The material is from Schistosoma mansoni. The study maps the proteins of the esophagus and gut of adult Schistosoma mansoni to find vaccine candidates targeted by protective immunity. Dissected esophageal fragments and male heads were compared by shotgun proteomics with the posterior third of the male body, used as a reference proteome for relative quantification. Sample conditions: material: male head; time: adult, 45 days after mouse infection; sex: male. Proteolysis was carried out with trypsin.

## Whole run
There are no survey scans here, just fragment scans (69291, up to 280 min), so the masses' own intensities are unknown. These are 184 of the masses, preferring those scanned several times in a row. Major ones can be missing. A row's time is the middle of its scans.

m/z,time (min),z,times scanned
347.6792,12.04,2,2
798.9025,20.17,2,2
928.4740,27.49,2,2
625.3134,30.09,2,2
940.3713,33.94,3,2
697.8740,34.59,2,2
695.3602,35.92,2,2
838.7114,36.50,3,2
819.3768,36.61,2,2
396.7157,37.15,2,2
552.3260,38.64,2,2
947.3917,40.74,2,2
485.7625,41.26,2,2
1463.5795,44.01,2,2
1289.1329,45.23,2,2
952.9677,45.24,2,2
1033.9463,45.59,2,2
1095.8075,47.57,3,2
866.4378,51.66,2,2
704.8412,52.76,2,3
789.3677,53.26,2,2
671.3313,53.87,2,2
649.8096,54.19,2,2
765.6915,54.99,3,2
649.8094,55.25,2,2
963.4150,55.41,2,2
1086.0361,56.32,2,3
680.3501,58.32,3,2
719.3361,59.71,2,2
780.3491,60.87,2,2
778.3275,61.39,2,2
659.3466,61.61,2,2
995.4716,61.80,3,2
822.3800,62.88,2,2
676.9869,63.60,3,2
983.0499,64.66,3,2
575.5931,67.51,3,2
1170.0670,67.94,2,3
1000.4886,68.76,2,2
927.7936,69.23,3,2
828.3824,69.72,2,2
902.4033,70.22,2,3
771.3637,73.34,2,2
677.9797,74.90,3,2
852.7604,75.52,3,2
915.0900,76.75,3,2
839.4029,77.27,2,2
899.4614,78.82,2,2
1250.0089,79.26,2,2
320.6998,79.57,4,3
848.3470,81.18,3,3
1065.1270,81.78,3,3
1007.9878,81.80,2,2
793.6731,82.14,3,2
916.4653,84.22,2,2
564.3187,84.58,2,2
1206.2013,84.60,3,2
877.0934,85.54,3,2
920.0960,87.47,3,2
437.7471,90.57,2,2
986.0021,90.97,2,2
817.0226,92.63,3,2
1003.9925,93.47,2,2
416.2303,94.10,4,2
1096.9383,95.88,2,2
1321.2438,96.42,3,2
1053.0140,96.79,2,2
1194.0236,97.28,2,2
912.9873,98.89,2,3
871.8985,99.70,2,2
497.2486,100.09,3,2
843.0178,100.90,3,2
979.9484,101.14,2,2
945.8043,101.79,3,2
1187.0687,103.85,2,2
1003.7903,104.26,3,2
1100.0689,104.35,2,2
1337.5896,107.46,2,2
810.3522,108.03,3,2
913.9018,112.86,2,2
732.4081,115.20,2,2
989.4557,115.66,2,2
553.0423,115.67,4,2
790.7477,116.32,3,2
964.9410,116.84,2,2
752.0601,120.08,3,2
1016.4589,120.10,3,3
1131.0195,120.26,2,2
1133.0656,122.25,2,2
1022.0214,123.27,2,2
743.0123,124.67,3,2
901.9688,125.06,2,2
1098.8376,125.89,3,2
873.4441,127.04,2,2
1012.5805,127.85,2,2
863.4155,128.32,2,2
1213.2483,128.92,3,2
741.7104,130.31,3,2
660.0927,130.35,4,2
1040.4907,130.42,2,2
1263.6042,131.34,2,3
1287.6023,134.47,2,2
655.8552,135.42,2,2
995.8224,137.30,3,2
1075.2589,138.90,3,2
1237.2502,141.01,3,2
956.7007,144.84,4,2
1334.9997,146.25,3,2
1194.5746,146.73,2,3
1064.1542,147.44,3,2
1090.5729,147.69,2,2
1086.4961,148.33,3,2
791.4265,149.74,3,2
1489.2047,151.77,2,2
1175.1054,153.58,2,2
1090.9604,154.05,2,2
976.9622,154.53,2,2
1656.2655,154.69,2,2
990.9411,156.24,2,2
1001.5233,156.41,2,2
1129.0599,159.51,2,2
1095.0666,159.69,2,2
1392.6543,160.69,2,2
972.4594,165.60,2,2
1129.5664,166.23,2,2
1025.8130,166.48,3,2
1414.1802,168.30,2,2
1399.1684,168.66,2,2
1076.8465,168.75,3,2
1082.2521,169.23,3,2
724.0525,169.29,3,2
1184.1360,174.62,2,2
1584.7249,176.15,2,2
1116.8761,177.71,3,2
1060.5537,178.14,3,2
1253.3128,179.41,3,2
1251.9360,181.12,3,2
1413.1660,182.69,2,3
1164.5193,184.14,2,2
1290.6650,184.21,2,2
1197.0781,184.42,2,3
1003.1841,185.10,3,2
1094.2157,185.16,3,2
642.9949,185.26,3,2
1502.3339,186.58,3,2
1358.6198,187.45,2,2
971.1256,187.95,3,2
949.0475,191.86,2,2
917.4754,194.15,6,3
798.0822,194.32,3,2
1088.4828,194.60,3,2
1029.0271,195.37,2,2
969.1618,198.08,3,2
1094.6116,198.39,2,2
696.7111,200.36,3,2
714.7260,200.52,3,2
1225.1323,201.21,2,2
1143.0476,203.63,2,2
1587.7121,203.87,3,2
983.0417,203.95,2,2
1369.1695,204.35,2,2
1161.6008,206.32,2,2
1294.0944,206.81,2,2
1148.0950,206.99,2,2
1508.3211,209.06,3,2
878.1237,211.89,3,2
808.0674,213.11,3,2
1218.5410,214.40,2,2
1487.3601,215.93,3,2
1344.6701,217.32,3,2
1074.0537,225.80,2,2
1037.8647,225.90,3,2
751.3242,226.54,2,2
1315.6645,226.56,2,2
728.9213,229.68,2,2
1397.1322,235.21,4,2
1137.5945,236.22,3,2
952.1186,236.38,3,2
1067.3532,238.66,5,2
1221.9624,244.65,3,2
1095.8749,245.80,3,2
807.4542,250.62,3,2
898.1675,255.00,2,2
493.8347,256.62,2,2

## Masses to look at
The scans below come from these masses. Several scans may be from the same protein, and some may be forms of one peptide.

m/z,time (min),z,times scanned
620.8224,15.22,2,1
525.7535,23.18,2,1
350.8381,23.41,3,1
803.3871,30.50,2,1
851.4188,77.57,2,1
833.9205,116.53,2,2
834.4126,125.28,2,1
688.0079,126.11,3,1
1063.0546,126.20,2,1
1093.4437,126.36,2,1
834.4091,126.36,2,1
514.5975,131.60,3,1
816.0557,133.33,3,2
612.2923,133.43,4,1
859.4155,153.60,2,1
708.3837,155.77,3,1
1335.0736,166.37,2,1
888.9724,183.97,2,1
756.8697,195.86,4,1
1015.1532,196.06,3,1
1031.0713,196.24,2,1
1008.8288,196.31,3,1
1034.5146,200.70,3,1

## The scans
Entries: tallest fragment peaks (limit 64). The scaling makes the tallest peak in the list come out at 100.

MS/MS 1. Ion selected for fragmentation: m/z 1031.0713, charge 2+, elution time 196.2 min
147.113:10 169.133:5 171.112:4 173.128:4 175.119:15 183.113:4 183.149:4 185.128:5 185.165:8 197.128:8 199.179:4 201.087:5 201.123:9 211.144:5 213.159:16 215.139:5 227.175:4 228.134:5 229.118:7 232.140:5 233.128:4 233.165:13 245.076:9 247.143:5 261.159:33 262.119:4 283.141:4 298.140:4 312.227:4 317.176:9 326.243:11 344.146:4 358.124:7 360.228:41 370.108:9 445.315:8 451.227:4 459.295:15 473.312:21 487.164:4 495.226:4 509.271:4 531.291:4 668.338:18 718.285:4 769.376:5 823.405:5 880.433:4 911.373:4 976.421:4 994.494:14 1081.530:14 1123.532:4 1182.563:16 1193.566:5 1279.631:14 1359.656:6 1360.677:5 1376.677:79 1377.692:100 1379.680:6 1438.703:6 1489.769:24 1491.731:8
Fragment ions:
y1 +R	175.12
y2 +G	232.14
y5 +GIE	531.29
y11	1279.63
y12 +P	1376.68
y13 +I	1489.77
b2 +LF	261.16
b3 +V	360.23
b4 +L	473.31
y12-NH3	1359.66
a2	233.17
a4	445.32
internal VLV	312.23
internal LVI	326.24
internal FVLV	459.30
y12 iso1	1377.69
Candidate sequences:
1. LFVLVIPPPVYYEGIEGR: 99%
Protein: Chitinase domain-containing protein 1 (A0A3Q0KPD1)

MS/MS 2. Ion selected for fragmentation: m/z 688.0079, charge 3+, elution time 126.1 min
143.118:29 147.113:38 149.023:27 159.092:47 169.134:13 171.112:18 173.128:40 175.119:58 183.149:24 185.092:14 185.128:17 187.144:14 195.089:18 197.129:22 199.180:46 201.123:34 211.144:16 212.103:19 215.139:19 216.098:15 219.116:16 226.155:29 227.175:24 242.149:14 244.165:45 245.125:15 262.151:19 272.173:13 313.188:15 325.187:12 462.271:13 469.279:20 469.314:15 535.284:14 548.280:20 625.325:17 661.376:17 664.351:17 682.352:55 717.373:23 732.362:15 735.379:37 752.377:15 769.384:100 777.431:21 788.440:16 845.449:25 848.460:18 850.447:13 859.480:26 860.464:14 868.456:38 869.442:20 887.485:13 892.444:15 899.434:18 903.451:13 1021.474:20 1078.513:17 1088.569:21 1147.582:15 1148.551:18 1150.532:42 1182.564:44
Fragment ions:
y1 +R	175.12
y2 +S	262.15
y4 +SL	462.27
y5 +Y	625.33
y6 +G	682.35
y7 +S	769.38
y8 +V	868.46
b2 +GI	171.11
y2-NH3	245.13
y8-H2O	850.45
a2	143.12
Candidate sequences:
1. GISSAYSAASEGIVSGYSLSR: 90%
Protein: Mitochondrial import receptor subunit TOM22 homolog (G4VLT9)

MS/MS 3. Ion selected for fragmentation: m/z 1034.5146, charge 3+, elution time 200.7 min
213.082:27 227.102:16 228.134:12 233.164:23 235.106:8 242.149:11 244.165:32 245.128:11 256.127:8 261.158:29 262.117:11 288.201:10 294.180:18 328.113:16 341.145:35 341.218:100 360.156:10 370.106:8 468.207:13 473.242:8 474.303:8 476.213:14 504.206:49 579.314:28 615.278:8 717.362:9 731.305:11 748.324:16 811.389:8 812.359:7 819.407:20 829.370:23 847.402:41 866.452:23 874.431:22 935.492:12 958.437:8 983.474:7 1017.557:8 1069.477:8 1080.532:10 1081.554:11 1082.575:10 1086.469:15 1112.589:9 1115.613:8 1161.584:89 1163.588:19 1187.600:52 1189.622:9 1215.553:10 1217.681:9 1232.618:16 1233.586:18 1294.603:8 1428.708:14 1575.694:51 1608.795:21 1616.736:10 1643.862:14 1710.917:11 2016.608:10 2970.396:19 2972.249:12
Fragment ions:
y2 +PK	244.17
y3 +P	341.22
y5++ +FV	294.18
y10	1187.60
b5	468.21
b8 +PYT	829.37
b11 +GAE	1086.47
b15	1575.69
internal PEN	341.15
internal PENY	504.21
internal PENYPF	748.32
Candidate sequences:
1. GPPDTPYTGAEFNLDIIIPENYPFVPPK: 90%
Protein: E2 ubiquitin-conjugating enzyme (A0A3Q0KIF4)

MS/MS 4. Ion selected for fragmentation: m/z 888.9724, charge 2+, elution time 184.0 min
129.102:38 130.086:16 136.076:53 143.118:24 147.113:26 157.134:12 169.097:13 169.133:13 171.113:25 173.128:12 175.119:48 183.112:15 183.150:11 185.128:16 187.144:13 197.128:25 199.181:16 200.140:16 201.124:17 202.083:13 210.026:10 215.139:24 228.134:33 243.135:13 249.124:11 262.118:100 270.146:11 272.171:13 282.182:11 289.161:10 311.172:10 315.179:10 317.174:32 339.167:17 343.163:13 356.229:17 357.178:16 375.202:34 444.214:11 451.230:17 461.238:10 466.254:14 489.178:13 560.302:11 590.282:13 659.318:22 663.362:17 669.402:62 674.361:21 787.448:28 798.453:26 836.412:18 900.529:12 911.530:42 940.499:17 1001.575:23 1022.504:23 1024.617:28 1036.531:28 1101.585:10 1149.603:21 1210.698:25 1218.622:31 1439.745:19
Fragment ions:
y1 +K	147.11
y4 +QGE	461.24
y5 +V	560.30
y7 +FE	836.41
y8 +W	1022.50
y10 +PV	1218.62
b2 +FN	262.12
b3 +L	375.20
y1-H2O	129.10
y1-NH3	130.09
y4-NH3	444.21
internal IAP	282.18
internal EVQ-H2O	339.17
internal EVQ	357.18
internal PVWFE	659.32
Candidate sequences:
1. FNLIAPVWFEVQGEK: 99%
Protein: Chitinase domain-containing protein 1 (A0A3Q0KPD1)

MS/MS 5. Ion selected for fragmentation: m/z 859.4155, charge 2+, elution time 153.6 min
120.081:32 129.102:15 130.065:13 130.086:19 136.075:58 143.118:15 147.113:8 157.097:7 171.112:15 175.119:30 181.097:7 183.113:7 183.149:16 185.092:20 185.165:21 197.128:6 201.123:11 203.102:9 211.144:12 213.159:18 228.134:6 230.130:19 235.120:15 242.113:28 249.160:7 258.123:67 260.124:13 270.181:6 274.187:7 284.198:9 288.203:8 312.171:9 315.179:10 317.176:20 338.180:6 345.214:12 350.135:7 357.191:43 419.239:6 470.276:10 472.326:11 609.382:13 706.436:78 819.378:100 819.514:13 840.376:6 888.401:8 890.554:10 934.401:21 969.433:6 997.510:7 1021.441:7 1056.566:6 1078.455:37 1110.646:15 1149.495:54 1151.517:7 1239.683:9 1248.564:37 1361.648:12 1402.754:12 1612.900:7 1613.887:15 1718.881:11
Fragment ions:
y1 +R	175.12
y2 +Y	338.18
y6	819.38
y7 +N(+0.98)	934.40
y8 +S	1021.44
y9 +G	1078.46
y10 +A	1149.50
y11 +V	1248.56
y12 +L	1361.65
b2 +WA	258.12
b3 +V	357.19
b4 +L	470.28
a2	230.13
internal AV-CO	143.12
internal AV	171.11
internal VL-CO	185.17
internal VL	213.16
internal VAG	228.13
internal AVL	284.20
immonium F	120.08
immonium Y	136.08
Candidate sequences:
1. WAVLVAGSN(+0.98)GYFNYR: 99%
Protein: a variant or close relative of Hemoglobinase (P09841)

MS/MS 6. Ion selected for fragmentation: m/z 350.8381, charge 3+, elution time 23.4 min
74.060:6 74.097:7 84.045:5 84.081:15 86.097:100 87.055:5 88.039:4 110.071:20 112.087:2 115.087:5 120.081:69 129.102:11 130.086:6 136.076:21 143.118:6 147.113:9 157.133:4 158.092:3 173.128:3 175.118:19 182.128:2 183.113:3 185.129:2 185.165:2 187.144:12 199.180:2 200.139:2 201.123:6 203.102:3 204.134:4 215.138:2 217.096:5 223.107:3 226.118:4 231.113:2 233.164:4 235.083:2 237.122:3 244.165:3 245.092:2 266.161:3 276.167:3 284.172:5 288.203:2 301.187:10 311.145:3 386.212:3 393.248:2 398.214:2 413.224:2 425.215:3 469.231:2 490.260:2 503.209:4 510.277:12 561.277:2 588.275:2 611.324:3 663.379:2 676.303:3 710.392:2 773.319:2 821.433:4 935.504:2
Fragment ions:
y1 +K	147.11
y1++	74.06
y2 +H	284.17
y3 +N	398.21
y4 +Y	561.28
y5 +D	676.30
y1-H2O	129.10
y1-NH3	130.09
y2-H2O	266.16
y6-NH3	773.32
a2	233.16
immonium K-NH3	84.08
immonium L/I	86.10
immonium N	87.06
immonium D	88.04
immonium H	110.07
immonium F	120.08
immonium Y	136.08
Candidate sequences:
1. LFNDYNHK: 99%
Protein: Hemoglobinase (P09841) (or a close relative)

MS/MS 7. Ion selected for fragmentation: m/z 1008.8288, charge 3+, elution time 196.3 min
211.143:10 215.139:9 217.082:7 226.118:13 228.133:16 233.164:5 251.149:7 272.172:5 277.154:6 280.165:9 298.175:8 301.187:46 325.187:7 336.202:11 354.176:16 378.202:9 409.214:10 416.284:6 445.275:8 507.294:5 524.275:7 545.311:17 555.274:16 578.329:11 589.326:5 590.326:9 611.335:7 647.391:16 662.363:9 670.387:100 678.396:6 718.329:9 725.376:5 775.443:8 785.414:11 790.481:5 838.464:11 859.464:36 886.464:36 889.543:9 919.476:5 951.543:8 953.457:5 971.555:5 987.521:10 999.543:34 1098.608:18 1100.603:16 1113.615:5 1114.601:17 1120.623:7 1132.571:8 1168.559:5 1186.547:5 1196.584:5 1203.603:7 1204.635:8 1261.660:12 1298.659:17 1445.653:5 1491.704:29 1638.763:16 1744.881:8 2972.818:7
Fragment ions:
y3 +PGK	301.19
y5 +PF	545.31
y8 +LM(+15.99)N	919.48
y10 +YN	1196.58
b6	662.36
b7 +I	775.44
b10 +ITM	1120.62
b5-H2O	507.29
Candidate sequences:
1. GIKPEHIITMMYDDIAYNLM(+15.99)NPFPGK: 90%
Protein: Hemoglobinase (P09841) (or a close relative)

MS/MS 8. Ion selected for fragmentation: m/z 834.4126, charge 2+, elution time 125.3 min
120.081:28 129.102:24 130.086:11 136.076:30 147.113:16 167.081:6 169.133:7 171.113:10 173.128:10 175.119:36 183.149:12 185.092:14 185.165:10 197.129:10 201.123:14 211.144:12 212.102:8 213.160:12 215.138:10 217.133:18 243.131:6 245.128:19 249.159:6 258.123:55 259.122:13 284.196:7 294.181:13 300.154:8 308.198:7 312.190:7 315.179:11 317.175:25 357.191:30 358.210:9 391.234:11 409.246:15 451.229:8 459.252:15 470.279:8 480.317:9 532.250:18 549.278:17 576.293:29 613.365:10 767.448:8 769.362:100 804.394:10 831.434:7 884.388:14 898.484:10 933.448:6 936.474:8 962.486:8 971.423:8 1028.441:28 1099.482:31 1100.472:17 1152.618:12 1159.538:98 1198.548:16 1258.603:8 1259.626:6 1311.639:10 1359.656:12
Fragment ions:
y1 +R	175.12
y4 +PNY	549.28
y6 +GY	769.36
y7 +N(+0.98)	884.39
y8 +S	971.42
y9 +G	1028.44
y10 +A	1099.48
y11 +V	1198.55
y12 +L	1311.64
b2 +WA	258.12
b3 +V	357.19
b4 +L	470.28
y4-NH3	532.25
internal AVL	284.20
immonium Y	136.08
Candidate sequences:
1. WAVLVAGSN(+0.98)GYPNYR: 99%
Protein: Hemoglobinase (P09841) (or a close relative)

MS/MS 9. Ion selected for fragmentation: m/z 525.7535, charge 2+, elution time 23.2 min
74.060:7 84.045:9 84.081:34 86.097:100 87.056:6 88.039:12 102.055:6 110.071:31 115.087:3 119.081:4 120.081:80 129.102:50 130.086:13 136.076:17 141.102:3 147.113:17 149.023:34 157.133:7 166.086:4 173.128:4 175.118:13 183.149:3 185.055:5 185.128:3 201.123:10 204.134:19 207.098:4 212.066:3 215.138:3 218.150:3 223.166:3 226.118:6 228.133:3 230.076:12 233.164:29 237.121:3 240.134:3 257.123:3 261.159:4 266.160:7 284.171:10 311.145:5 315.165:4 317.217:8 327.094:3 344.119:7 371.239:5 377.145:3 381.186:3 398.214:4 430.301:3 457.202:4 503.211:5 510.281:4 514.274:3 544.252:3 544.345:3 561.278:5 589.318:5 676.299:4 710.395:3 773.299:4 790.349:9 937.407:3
Same neutral mass as scan 6, at another charge and at about the same time. Shared peaks include scan 6's y1, y2, y3, y4 and y5.
Fragment ions:
y1 +K	147.11
y2 +H	284.17
y3 +N	398.21
y4 +Y	561.28
y5 +D	676.30
y6 +N	790.35
y7 +F	937.41
b2 +LF	261.16
y1-H2O	129.10
y1-NH3	130.09
y2-H2O	266.16
y3-NH3	381.19
y4-NH3	544.25
a2	233.16
internal ND	230.08
internal FND	377.15
immonium K-NH3	84.08
immonium L/I	86.10
immonium N	87.06
immonium D	88.04
immonium H	110.07
immonium F	120.08
immonium Y	136.08
Candidate sequences:
1. LFNDYNHK: 99%
Protein: Hemoglobinase (P09841) (or a close relative)

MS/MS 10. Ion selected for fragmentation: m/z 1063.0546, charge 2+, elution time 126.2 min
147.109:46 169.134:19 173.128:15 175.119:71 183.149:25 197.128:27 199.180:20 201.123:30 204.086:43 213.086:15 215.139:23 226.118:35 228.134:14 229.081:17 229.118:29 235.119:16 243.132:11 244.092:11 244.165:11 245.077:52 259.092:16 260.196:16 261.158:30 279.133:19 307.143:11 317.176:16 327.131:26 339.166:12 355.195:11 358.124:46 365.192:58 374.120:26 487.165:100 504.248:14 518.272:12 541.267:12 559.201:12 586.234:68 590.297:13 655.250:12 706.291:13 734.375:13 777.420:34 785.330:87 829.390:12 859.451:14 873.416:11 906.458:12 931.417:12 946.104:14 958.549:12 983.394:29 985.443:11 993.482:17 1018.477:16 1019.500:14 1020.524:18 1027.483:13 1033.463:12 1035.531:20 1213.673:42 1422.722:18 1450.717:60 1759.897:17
Fragment ions: no ion series assigned
Candidate sequences: no confident match

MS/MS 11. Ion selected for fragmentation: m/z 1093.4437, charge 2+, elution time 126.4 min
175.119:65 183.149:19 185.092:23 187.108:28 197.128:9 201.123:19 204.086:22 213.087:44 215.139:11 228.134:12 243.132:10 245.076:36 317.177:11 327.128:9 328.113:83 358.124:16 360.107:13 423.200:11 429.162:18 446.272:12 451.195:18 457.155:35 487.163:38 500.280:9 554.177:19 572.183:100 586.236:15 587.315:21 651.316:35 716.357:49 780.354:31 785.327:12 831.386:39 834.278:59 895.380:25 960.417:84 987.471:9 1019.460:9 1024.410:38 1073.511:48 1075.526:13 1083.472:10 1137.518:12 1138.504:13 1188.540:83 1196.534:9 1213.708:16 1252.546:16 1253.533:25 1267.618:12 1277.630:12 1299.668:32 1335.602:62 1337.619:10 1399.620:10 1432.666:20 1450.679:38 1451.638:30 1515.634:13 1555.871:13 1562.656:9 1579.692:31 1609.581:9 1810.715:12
Fragment ions:
y1 +R	175.12
y3 +M(+15.99)E	451.20
y5 +SI	651.32
y6 +E	780.35
y7 +D	895.38
y8 +E	1024.41
y9 +I	1137.52
y10 +D	1252.55
y11 +F	1399.62
y4-CH4SO	500.28
y5-CH4SO	587.32
y6-CH4SO	716.36
y7-CH4SO	831.39
y9-CH4SO	1073.51
y10-CH4SO	1188.54
y11-CH4SO	1335.60
a2	187.11
Candidate sequences:
1. DVPDDEDFDIEDESIM(+15.99)ER selected as M+1: 99%
Protein: Mitochondrial import receptor subunit TOM22 homolog (G4VLT9)

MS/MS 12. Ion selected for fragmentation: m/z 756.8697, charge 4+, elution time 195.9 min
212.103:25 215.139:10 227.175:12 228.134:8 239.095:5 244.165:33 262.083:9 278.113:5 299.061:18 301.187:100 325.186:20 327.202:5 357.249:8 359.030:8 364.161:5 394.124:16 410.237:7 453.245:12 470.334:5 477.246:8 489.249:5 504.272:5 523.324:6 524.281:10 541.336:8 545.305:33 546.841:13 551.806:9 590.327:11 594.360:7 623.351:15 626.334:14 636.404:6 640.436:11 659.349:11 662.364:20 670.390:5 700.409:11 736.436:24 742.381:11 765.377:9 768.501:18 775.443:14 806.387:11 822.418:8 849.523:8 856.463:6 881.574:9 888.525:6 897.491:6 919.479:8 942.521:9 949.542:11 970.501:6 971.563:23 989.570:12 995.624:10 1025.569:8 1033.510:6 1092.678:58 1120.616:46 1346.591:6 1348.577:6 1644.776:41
Same neutral mass as scan 7, in a different charge state and at about the same time. Shared peaks include that scan's b6, b7, b10, y3, y5 and y8.
Fragment ions:
y3 +PGK	301.19
y5 +PF	545.31
y6 +N	659.35
y7 +M(+15.99)	806.39
y8 +L	919.48
y9 +N	1033.51
b6	662.36
b7 +I	775.44
b8 +I	888.53
b9 +T	989.57
b10 +M	1120.62
b11++ +M	626.33
b13++ +YD	765.38
b14 +D	1644.78
b9-H2O	971.56
b10-H2O++	551.81
internal NP	212.10
internal IT	215.14
internal II	227.18
internal NL	228.13
internal M(+15.99)N	262.08
internal YN	278.11
internal PEH	364.16
internal YDD	394.12
internal PEHI	477.25
internal PEHII	590.33
Candidate sequences:
1. GIKPEHIITMMYDDIAYNLM(+15.99)NPFPGK: 99%
Protein: Hemoglobinase (P09841) (or a close relative)

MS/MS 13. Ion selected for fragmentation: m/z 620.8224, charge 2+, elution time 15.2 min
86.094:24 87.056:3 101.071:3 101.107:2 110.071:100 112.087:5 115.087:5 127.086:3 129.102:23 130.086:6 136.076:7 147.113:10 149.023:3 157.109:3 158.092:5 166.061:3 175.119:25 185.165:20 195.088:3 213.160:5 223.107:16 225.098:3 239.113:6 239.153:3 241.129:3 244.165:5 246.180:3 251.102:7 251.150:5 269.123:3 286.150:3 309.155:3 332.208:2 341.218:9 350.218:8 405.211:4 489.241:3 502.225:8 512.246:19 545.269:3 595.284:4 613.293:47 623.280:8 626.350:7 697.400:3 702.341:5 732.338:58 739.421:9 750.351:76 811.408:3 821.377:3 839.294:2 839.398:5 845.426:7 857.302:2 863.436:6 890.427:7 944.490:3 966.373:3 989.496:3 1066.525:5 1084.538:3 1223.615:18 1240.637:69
Fragment ions:
y1 +R	175.12
y6	739.42
y9 +ETD	1084.54
b2 +RE	286.15
b4 +TD	502.23
b6 +LS	702.34
b7 +H	839.40
b9 +VQ	1066.53
y1-H2O	157.11
y1-NH3	158.09
b2-NH3	269.12
a7	811.41
p	1240.64
immonium Q	101.07
immonium H	110.07
immonium R-NH3	112.09
Candidate sequences:
1. RETDLSHVQR: 99%
Protein: Hemoglobinase (P09841) (or a close relative)

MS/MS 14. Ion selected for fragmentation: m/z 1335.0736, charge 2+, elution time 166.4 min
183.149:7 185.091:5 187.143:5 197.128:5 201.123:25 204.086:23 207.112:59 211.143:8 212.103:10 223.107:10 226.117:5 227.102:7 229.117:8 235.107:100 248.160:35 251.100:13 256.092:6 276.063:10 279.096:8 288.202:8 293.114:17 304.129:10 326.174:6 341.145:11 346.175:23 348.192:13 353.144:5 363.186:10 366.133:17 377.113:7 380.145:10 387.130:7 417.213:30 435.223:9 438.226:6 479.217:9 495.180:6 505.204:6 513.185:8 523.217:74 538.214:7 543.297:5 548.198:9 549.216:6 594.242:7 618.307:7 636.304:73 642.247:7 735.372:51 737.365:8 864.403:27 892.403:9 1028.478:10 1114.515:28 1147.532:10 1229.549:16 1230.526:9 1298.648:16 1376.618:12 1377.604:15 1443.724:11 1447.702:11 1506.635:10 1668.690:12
Fragment ions: no ion series assigned
Candidate sequences: unknown

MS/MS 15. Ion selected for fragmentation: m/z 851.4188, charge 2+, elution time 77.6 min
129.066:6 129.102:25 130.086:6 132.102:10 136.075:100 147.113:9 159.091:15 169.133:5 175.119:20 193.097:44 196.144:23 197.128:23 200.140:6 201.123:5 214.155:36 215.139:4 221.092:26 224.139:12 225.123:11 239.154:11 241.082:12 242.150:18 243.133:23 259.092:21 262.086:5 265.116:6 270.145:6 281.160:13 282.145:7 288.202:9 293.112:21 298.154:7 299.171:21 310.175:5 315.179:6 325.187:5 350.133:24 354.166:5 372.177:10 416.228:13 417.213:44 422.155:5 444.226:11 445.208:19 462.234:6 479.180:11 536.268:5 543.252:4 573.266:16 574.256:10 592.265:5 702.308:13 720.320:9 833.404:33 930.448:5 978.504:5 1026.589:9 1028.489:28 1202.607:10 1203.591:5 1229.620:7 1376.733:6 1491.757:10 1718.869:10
Fragment ions:
y1 +R	175.12
y9	1028.49
b2 +TC(+57.02)	262.09
y5-NH3	543.25
Candidate sequences:
1. TC(+57.02)VLTVPSHFGQAER: 60%
Protein: Hypoxia up-regulated protein 1 (A0A5K4EHY0), if the peptide is right

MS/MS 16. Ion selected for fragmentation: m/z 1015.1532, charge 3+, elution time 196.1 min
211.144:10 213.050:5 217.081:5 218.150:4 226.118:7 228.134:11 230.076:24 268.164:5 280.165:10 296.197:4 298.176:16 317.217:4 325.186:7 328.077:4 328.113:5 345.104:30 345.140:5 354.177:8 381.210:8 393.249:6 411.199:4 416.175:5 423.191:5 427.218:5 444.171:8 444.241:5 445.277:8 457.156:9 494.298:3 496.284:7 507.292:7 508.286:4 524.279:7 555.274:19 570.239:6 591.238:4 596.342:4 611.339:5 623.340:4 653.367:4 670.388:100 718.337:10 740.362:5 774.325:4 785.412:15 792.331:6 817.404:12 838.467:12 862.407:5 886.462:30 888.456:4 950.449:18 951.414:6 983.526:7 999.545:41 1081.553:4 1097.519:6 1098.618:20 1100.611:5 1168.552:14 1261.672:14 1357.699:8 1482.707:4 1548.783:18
Fragment ions:
y2 +AK	218.15
y3 +Y	381.21
y4 +L	494.30
y5 +E	623.34
y8 +PDD	950.45
y9 +F	1097.52
y10 +A	1168.55
y14	1548.78
b2 +ND	230.08
b3 +D	345.10
b4 +V	444.17
b5 +F	591.24
b2-NH3	213.05
b3-NH3	328.08
a4	416.18
internal GAP	226.12
internal PGL	268.16
internal PDD	328.11
internal LIAF	445.28
internal PDDE	457.16
internal PDDEL	570.24
Candidate sequences:
1. NDDVFIYFTDHGAPGLIAFPDDELYAK: 90%
Protein: Hemoglobinase (P09841) (or a close relative)

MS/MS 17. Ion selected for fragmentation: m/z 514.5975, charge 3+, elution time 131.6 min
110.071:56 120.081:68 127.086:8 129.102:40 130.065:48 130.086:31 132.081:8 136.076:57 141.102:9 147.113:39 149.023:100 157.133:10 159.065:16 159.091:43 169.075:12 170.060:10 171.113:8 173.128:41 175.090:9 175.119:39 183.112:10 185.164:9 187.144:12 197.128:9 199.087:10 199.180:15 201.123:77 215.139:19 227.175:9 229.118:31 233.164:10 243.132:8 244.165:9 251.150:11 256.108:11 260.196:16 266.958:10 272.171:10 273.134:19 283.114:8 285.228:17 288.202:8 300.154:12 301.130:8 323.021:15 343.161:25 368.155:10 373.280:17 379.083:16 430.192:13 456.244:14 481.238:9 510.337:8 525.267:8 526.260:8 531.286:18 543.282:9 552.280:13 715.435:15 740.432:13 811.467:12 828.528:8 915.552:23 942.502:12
Fragment ions:
y1 +K	147.11
y2 +I	260.20
y3 +L	373.28
y3++	187.14
y4 +H	510.34
y6 +TE	740.43
y7 +A	811.47
y8 +M	942.50
b2 +NW	301.13
y1-H2O	129.10
y1-NH3	130.09
a2	273.13
internal DLA	300.15
internal TEH	368.16
internal TEHL	481.24
immonium H	110.07
immonium W	159.09
Candidate sequences:
1. NWDLAMATEHLIK: 99%
Protein: E2 ubiquitin-conjugating enzyme (A0A3Q0KIF4)

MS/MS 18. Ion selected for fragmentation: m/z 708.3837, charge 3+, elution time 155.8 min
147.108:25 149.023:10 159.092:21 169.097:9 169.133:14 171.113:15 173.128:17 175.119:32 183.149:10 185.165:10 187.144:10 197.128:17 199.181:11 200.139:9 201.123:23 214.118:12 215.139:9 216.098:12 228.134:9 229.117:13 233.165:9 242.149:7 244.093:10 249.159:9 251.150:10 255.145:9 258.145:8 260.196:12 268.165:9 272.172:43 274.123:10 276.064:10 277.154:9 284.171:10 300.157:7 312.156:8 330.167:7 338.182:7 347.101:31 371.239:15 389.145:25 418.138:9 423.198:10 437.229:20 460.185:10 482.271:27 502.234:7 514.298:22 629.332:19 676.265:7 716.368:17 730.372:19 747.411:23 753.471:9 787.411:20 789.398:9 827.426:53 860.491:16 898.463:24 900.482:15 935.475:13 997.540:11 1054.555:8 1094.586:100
Fragment ions:
y2 +LK	260.20
y6	747.41
y7 +I	860.49
b3 +IWH	437.23
b8	935.48
y6-NH3	730.37
a2	272.17
immonium W	159.09
Candidate sequences:
1. IWHPNISSATGVIC(+57.02)LDVLK: 90%
Protein: E2 ubiquitin-conjugating enzyme (A0A3Q0KIF4)
Likely interfering peptide: AVENYIC(+57.02)QEILASFPTHK (3+, m/z 707.35): b2 171.11, y2 284.17, b3 300.16, y4 482.27, y6 716.37, y7 787.41

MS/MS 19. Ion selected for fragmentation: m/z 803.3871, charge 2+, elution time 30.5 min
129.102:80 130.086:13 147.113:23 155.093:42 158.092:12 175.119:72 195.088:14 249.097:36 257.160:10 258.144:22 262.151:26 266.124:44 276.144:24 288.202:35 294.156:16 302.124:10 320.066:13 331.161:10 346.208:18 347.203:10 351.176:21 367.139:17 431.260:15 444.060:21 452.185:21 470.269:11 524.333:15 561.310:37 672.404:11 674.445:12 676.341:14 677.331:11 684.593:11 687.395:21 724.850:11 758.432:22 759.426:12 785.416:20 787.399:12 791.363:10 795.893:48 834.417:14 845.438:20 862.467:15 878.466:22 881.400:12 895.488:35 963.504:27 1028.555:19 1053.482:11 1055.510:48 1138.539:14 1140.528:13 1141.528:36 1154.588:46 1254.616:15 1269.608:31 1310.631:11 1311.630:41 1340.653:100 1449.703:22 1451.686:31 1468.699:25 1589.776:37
Fragment ions:
y1 +R	175.12
y2 +L	288.20
y4 +HV	524.33
y5 +Y	687.40
y6 +A	758.43
y7 +H	895.49
y8 +C(+57.02)	1055.51
y9 +V	1154.59
y10 +D	1269.61
y11 +A	1340.65
y12 +Q	1468.70
b2 +HQ	266.12
b4 +AD	452.19
y1-NH3	158.09
y7-NH3	878.47
y12-NH3	1451.69
b2-NH3	249.10
Candidate sequences:
1. HQADVC(+57.02)HAYHVLR: 99%
Protein: Hemoglobinase (P09841) (or a close relative)

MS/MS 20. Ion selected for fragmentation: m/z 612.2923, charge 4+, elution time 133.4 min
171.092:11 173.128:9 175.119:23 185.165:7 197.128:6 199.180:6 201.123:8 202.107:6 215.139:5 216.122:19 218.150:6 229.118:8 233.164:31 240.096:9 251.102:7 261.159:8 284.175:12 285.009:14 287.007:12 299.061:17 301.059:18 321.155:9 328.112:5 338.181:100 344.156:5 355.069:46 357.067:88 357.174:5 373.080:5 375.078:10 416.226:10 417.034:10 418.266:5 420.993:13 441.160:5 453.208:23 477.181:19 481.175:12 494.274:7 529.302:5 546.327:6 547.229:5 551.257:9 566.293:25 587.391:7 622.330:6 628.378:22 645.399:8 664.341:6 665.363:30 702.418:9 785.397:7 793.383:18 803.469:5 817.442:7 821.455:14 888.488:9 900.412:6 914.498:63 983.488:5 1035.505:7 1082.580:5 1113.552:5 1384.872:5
Fragment ions:
y1 +R	175.12
y2 +Y	338.18
y3 +D	453.21
y4 +I	566.29
y5 +V	665.36
y7 +GV	821.46
y9 +YE	1113.55
b2 +LF	261.16
y2-NH3	321.16
a2	233.16
Candidate sequences:
1. LFNDYNHKDWYEGVVIDYR: 90%
Protein: Hemoglobinase (P09841) (or a close relative)

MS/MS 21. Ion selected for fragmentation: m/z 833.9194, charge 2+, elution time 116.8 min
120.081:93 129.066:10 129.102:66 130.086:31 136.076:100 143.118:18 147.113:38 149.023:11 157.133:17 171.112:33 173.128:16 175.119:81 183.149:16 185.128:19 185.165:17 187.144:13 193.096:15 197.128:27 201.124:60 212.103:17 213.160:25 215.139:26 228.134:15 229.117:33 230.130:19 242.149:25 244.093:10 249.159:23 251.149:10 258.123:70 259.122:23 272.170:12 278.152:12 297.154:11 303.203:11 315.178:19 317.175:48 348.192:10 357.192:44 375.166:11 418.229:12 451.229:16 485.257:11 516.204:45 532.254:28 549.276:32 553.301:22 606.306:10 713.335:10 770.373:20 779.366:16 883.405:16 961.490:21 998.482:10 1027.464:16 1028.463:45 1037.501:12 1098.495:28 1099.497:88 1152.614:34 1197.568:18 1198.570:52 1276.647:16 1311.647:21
Relative to scan 8, the neutral mass is about 0.99 Da lighter. The peaks in common include scan 8's b2, b3, y1 and y4. Shifted by that mass: scan 8's y7 to 883.41, y9 to 1027.46, y10 to 1098.50, y11 to 1197.57.
Fragment ions:
y1 +R	175.12
y4 +PNY	549.28
y7 +NGY	883.41
y9 +GS	1027.46
y10 +A	1098.50
y11 +V	1197.57
b2 +WA	258.12
b3 +V	357.19
y4-NH3	532.25
b13-H2O	1311.65
a2	230.13
internal VAG	228.13
internal YPN	375.17
immonium Y	136.08
Candidate sequences:
1. WAVLVAGSNGYPNYR: 99%
Protein: Hemoglobinase (P09841) (or a close relative)

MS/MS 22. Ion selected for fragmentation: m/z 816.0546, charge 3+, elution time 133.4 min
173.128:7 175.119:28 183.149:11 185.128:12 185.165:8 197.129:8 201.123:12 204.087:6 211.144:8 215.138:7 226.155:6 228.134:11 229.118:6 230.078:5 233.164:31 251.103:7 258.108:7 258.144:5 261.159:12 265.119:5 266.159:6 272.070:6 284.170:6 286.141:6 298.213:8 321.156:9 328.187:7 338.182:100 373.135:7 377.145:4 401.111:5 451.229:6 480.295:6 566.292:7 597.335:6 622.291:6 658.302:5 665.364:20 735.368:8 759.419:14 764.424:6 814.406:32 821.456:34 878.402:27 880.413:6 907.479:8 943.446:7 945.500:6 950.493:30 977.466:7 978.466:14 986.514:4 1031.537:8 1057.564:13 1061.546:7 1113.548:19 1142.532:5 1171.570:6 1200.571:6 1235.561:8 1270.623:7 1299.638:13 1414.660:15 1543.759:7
The same neutral mass as scan 20, in a different charge state and at about the same time. Shared peaks include scan 20's b2, y1, y2, y4, y5, y7 and y9.
Fragment ions:
y1 +R	175.12
y2 +Y	338.18
y4 +ID	566.29
y5 +V	665.36
y6 +V	764.42
y7 +G	821.46
y8 +E	950.49
y9 +Y	1113.55
y10 +W	1299.64
y11 +D	1414.66
b2 +LF	261.16
y2-NH3	321.16
b10-H2O++	658.30
a2	233.16
internal ID-CO	201.12
internal ID	229.12
internal ND	230.08
internal HK	266.16
internal EGV	286.14
internal VID	328.19
internal FND	377.15
Candidate sequences:
1. LFNDYNHKDWYEGVVIDYR: 99%
Protein: Hemoglobinase (P09841) (or a close relative)

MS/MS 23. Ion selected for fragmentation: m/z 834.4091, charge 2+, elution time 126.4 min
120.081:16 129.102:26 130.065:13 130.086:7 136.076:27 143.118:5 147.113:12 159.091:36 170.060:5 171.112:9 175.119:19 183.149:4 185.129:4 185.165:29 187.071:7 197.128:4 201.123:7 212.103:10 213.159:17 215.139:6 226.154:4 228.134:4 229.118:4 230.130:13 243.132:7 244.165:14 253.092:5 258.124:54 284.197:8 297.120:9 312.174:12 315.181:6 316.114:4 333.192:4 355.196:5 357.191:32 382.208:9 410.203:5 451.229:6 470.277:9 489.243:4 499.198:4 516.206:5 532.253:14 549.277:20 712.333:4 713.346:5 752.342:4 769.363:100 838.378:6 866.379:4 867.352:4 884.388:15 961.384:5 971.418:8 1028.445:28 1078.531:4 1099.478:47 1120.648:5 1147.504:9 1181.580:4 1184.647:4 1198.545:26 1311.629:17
Same precursor as scan 8. The peaks in common include scan 8's y4, y6, y7, y8, y9, y10, y11 and y12.
Fragment ions:
y1 +R	175.12
y4 +PNY	549.28
y5 +Y	712.33
y6 +G	769.36
y7 +N(+0.98)	884.39
y8 +S	971.42
y9 +G	1028.45
y10 +A	1099.48
y11 +V	1198.55
y12 +L	1311.63
b2 +WA	258.12
b3 +V	357.19
b4 +L	470.28
y4-NH3	532.25
y6-NH3	752.34
a2	230.13
internal AV-CO	143.12
internal AV	171.11
internal VL-CO	185.17
internal PN	212.10
internal VL	213.16
internal VAG	228.13
internal AVL	284.20
immonium Y	136.08
immonium W	159.09
Candidate sequences:
1. WAVLVAGSN(+0.98)GYPNYR: 99%
Protein: Hemoglobinase (P09841) (or a close relative)

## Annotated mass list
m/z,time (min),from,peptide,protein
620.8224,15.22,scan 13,RETDLSHVQR,Hemoglobinase (P09841) (or a close relative)
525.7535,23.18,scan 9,LFNDYNHK,Hemoglobinase (P09841) (or a close relative)
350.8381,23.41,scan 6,LFNDYNHK,Hemoglobinase (P09841) (or a close relative)
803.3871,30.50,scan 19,HQADVC(+57.02)HAYHVLR,Hemoglobinase (P09841) (or a close relative)
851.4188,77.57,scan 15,TC(+57.02)VLTVPSHFGQAER (uncertain),"Hypoxia up-regulated protein 1 (A0A5K4EHY0), if the peptide is right"
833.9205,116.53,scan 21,WAVLVAGSNGYPNYR,Hemoglobinase (P09841) (or a close relative)
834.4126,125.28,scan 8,WAVLVAGSN(+0.98)GYPNYR,Hemoglobinase (P09841) (or a close relative)
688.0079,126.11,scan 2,GISSAYSAASEGIVSGYSLSR,Mitochondrial import receptor subunit TOM22 homolog (G4VLT9)
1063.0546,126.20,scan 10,no label,-
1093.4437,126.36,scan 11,DVPDDEDFDIEDESIM(+15.99)ER selected as M+1,Mitochondrial import receptor subunit TOM22 homolog (G4VLT9)
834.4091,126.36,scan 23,WAVLVAGSN(+0.98)GYPNYR,Hemoglobinase (P09841) (or a close relative)
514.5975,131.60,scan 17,NWDLAMATEHLIK,E2 ubiquitin-conjugating enzyme (A0A3Q0KIF4)
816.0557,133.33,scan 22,LFNDYNHKDWYEGVVIDYR,Hemoglobinase (P09841) (or a close relative)
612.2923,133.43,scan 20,LFNDYNHKDWYEGVVIDYR,Hemoglobinase (P09841) (or a close relative)
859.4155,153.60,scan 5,WAVLVAGSN(+0.98)GYFNYR,a variant or close relative of Hemoglobinase (P09841)
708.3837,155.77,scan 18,IWHPNISSATGVIC(+57.02)LDVLK,E2 ubiquitin-conjugating enzyme (A0A3Q0KIF4)
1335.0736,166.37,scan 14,no label,-
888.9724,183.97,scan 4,FNLIAPVWFEVQGEK,Chitinase domain-containing protein 1 (A0A3Q0KPD1)
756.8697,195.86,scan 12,GIKPEHIITMMYDDIAYNLM(+15.99)NPFPGK,Hemoglobinase (P09841) (or a close relative)
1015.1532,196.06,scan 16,NDDVFIYFTDHGAPGLIAFPDDELYAK,Hemoglobinase (P09841) (or a close relative)
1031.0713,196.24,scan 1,LFVLVIPPPVYYEGIEGR,Chitinase domain-containing protein 1 (A0A3Q0KPD1)
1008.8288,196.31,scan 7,GIKPEHIITMMYDDIAYNLM(+15.99)NPFPGK,Hemoglobinase (P09841) (or a close relative)
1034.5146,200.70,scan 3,GPPDTPYTGAEFNLDIIIPENYPFVPPK,E2 ubiquitin-conjugating enzyme (A0A3Q0KIF4)

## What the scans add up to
- Scans 1 and 4: 2 peptides of Chitinase domain-containing protein 1 (A0A3Q0KPD1). These scans cover residues 97-111 and 215-232 of its 390 residues.
- Scans 2 and 11: 2 peptides of Mitochondrial import receptor subunit TOM22 homolog (G4VLT9). These scans cover residues 68-85 and 100-120 of its 186 residues.
- Scans 3, 17 and 18: 3 peptides of E2 ubiquitin-conjugating enzyme (A0A3Q0KIF4). These scans cover residues 77-104, 111-129 and 219-231 of its 231 residues.
- Scans 5, 6, 7, 8, 9, 12, 13, 16, 19, 20, 21, 22 and 23: 8 peptides of Hemoglobinase (P09841) or of its close relatives.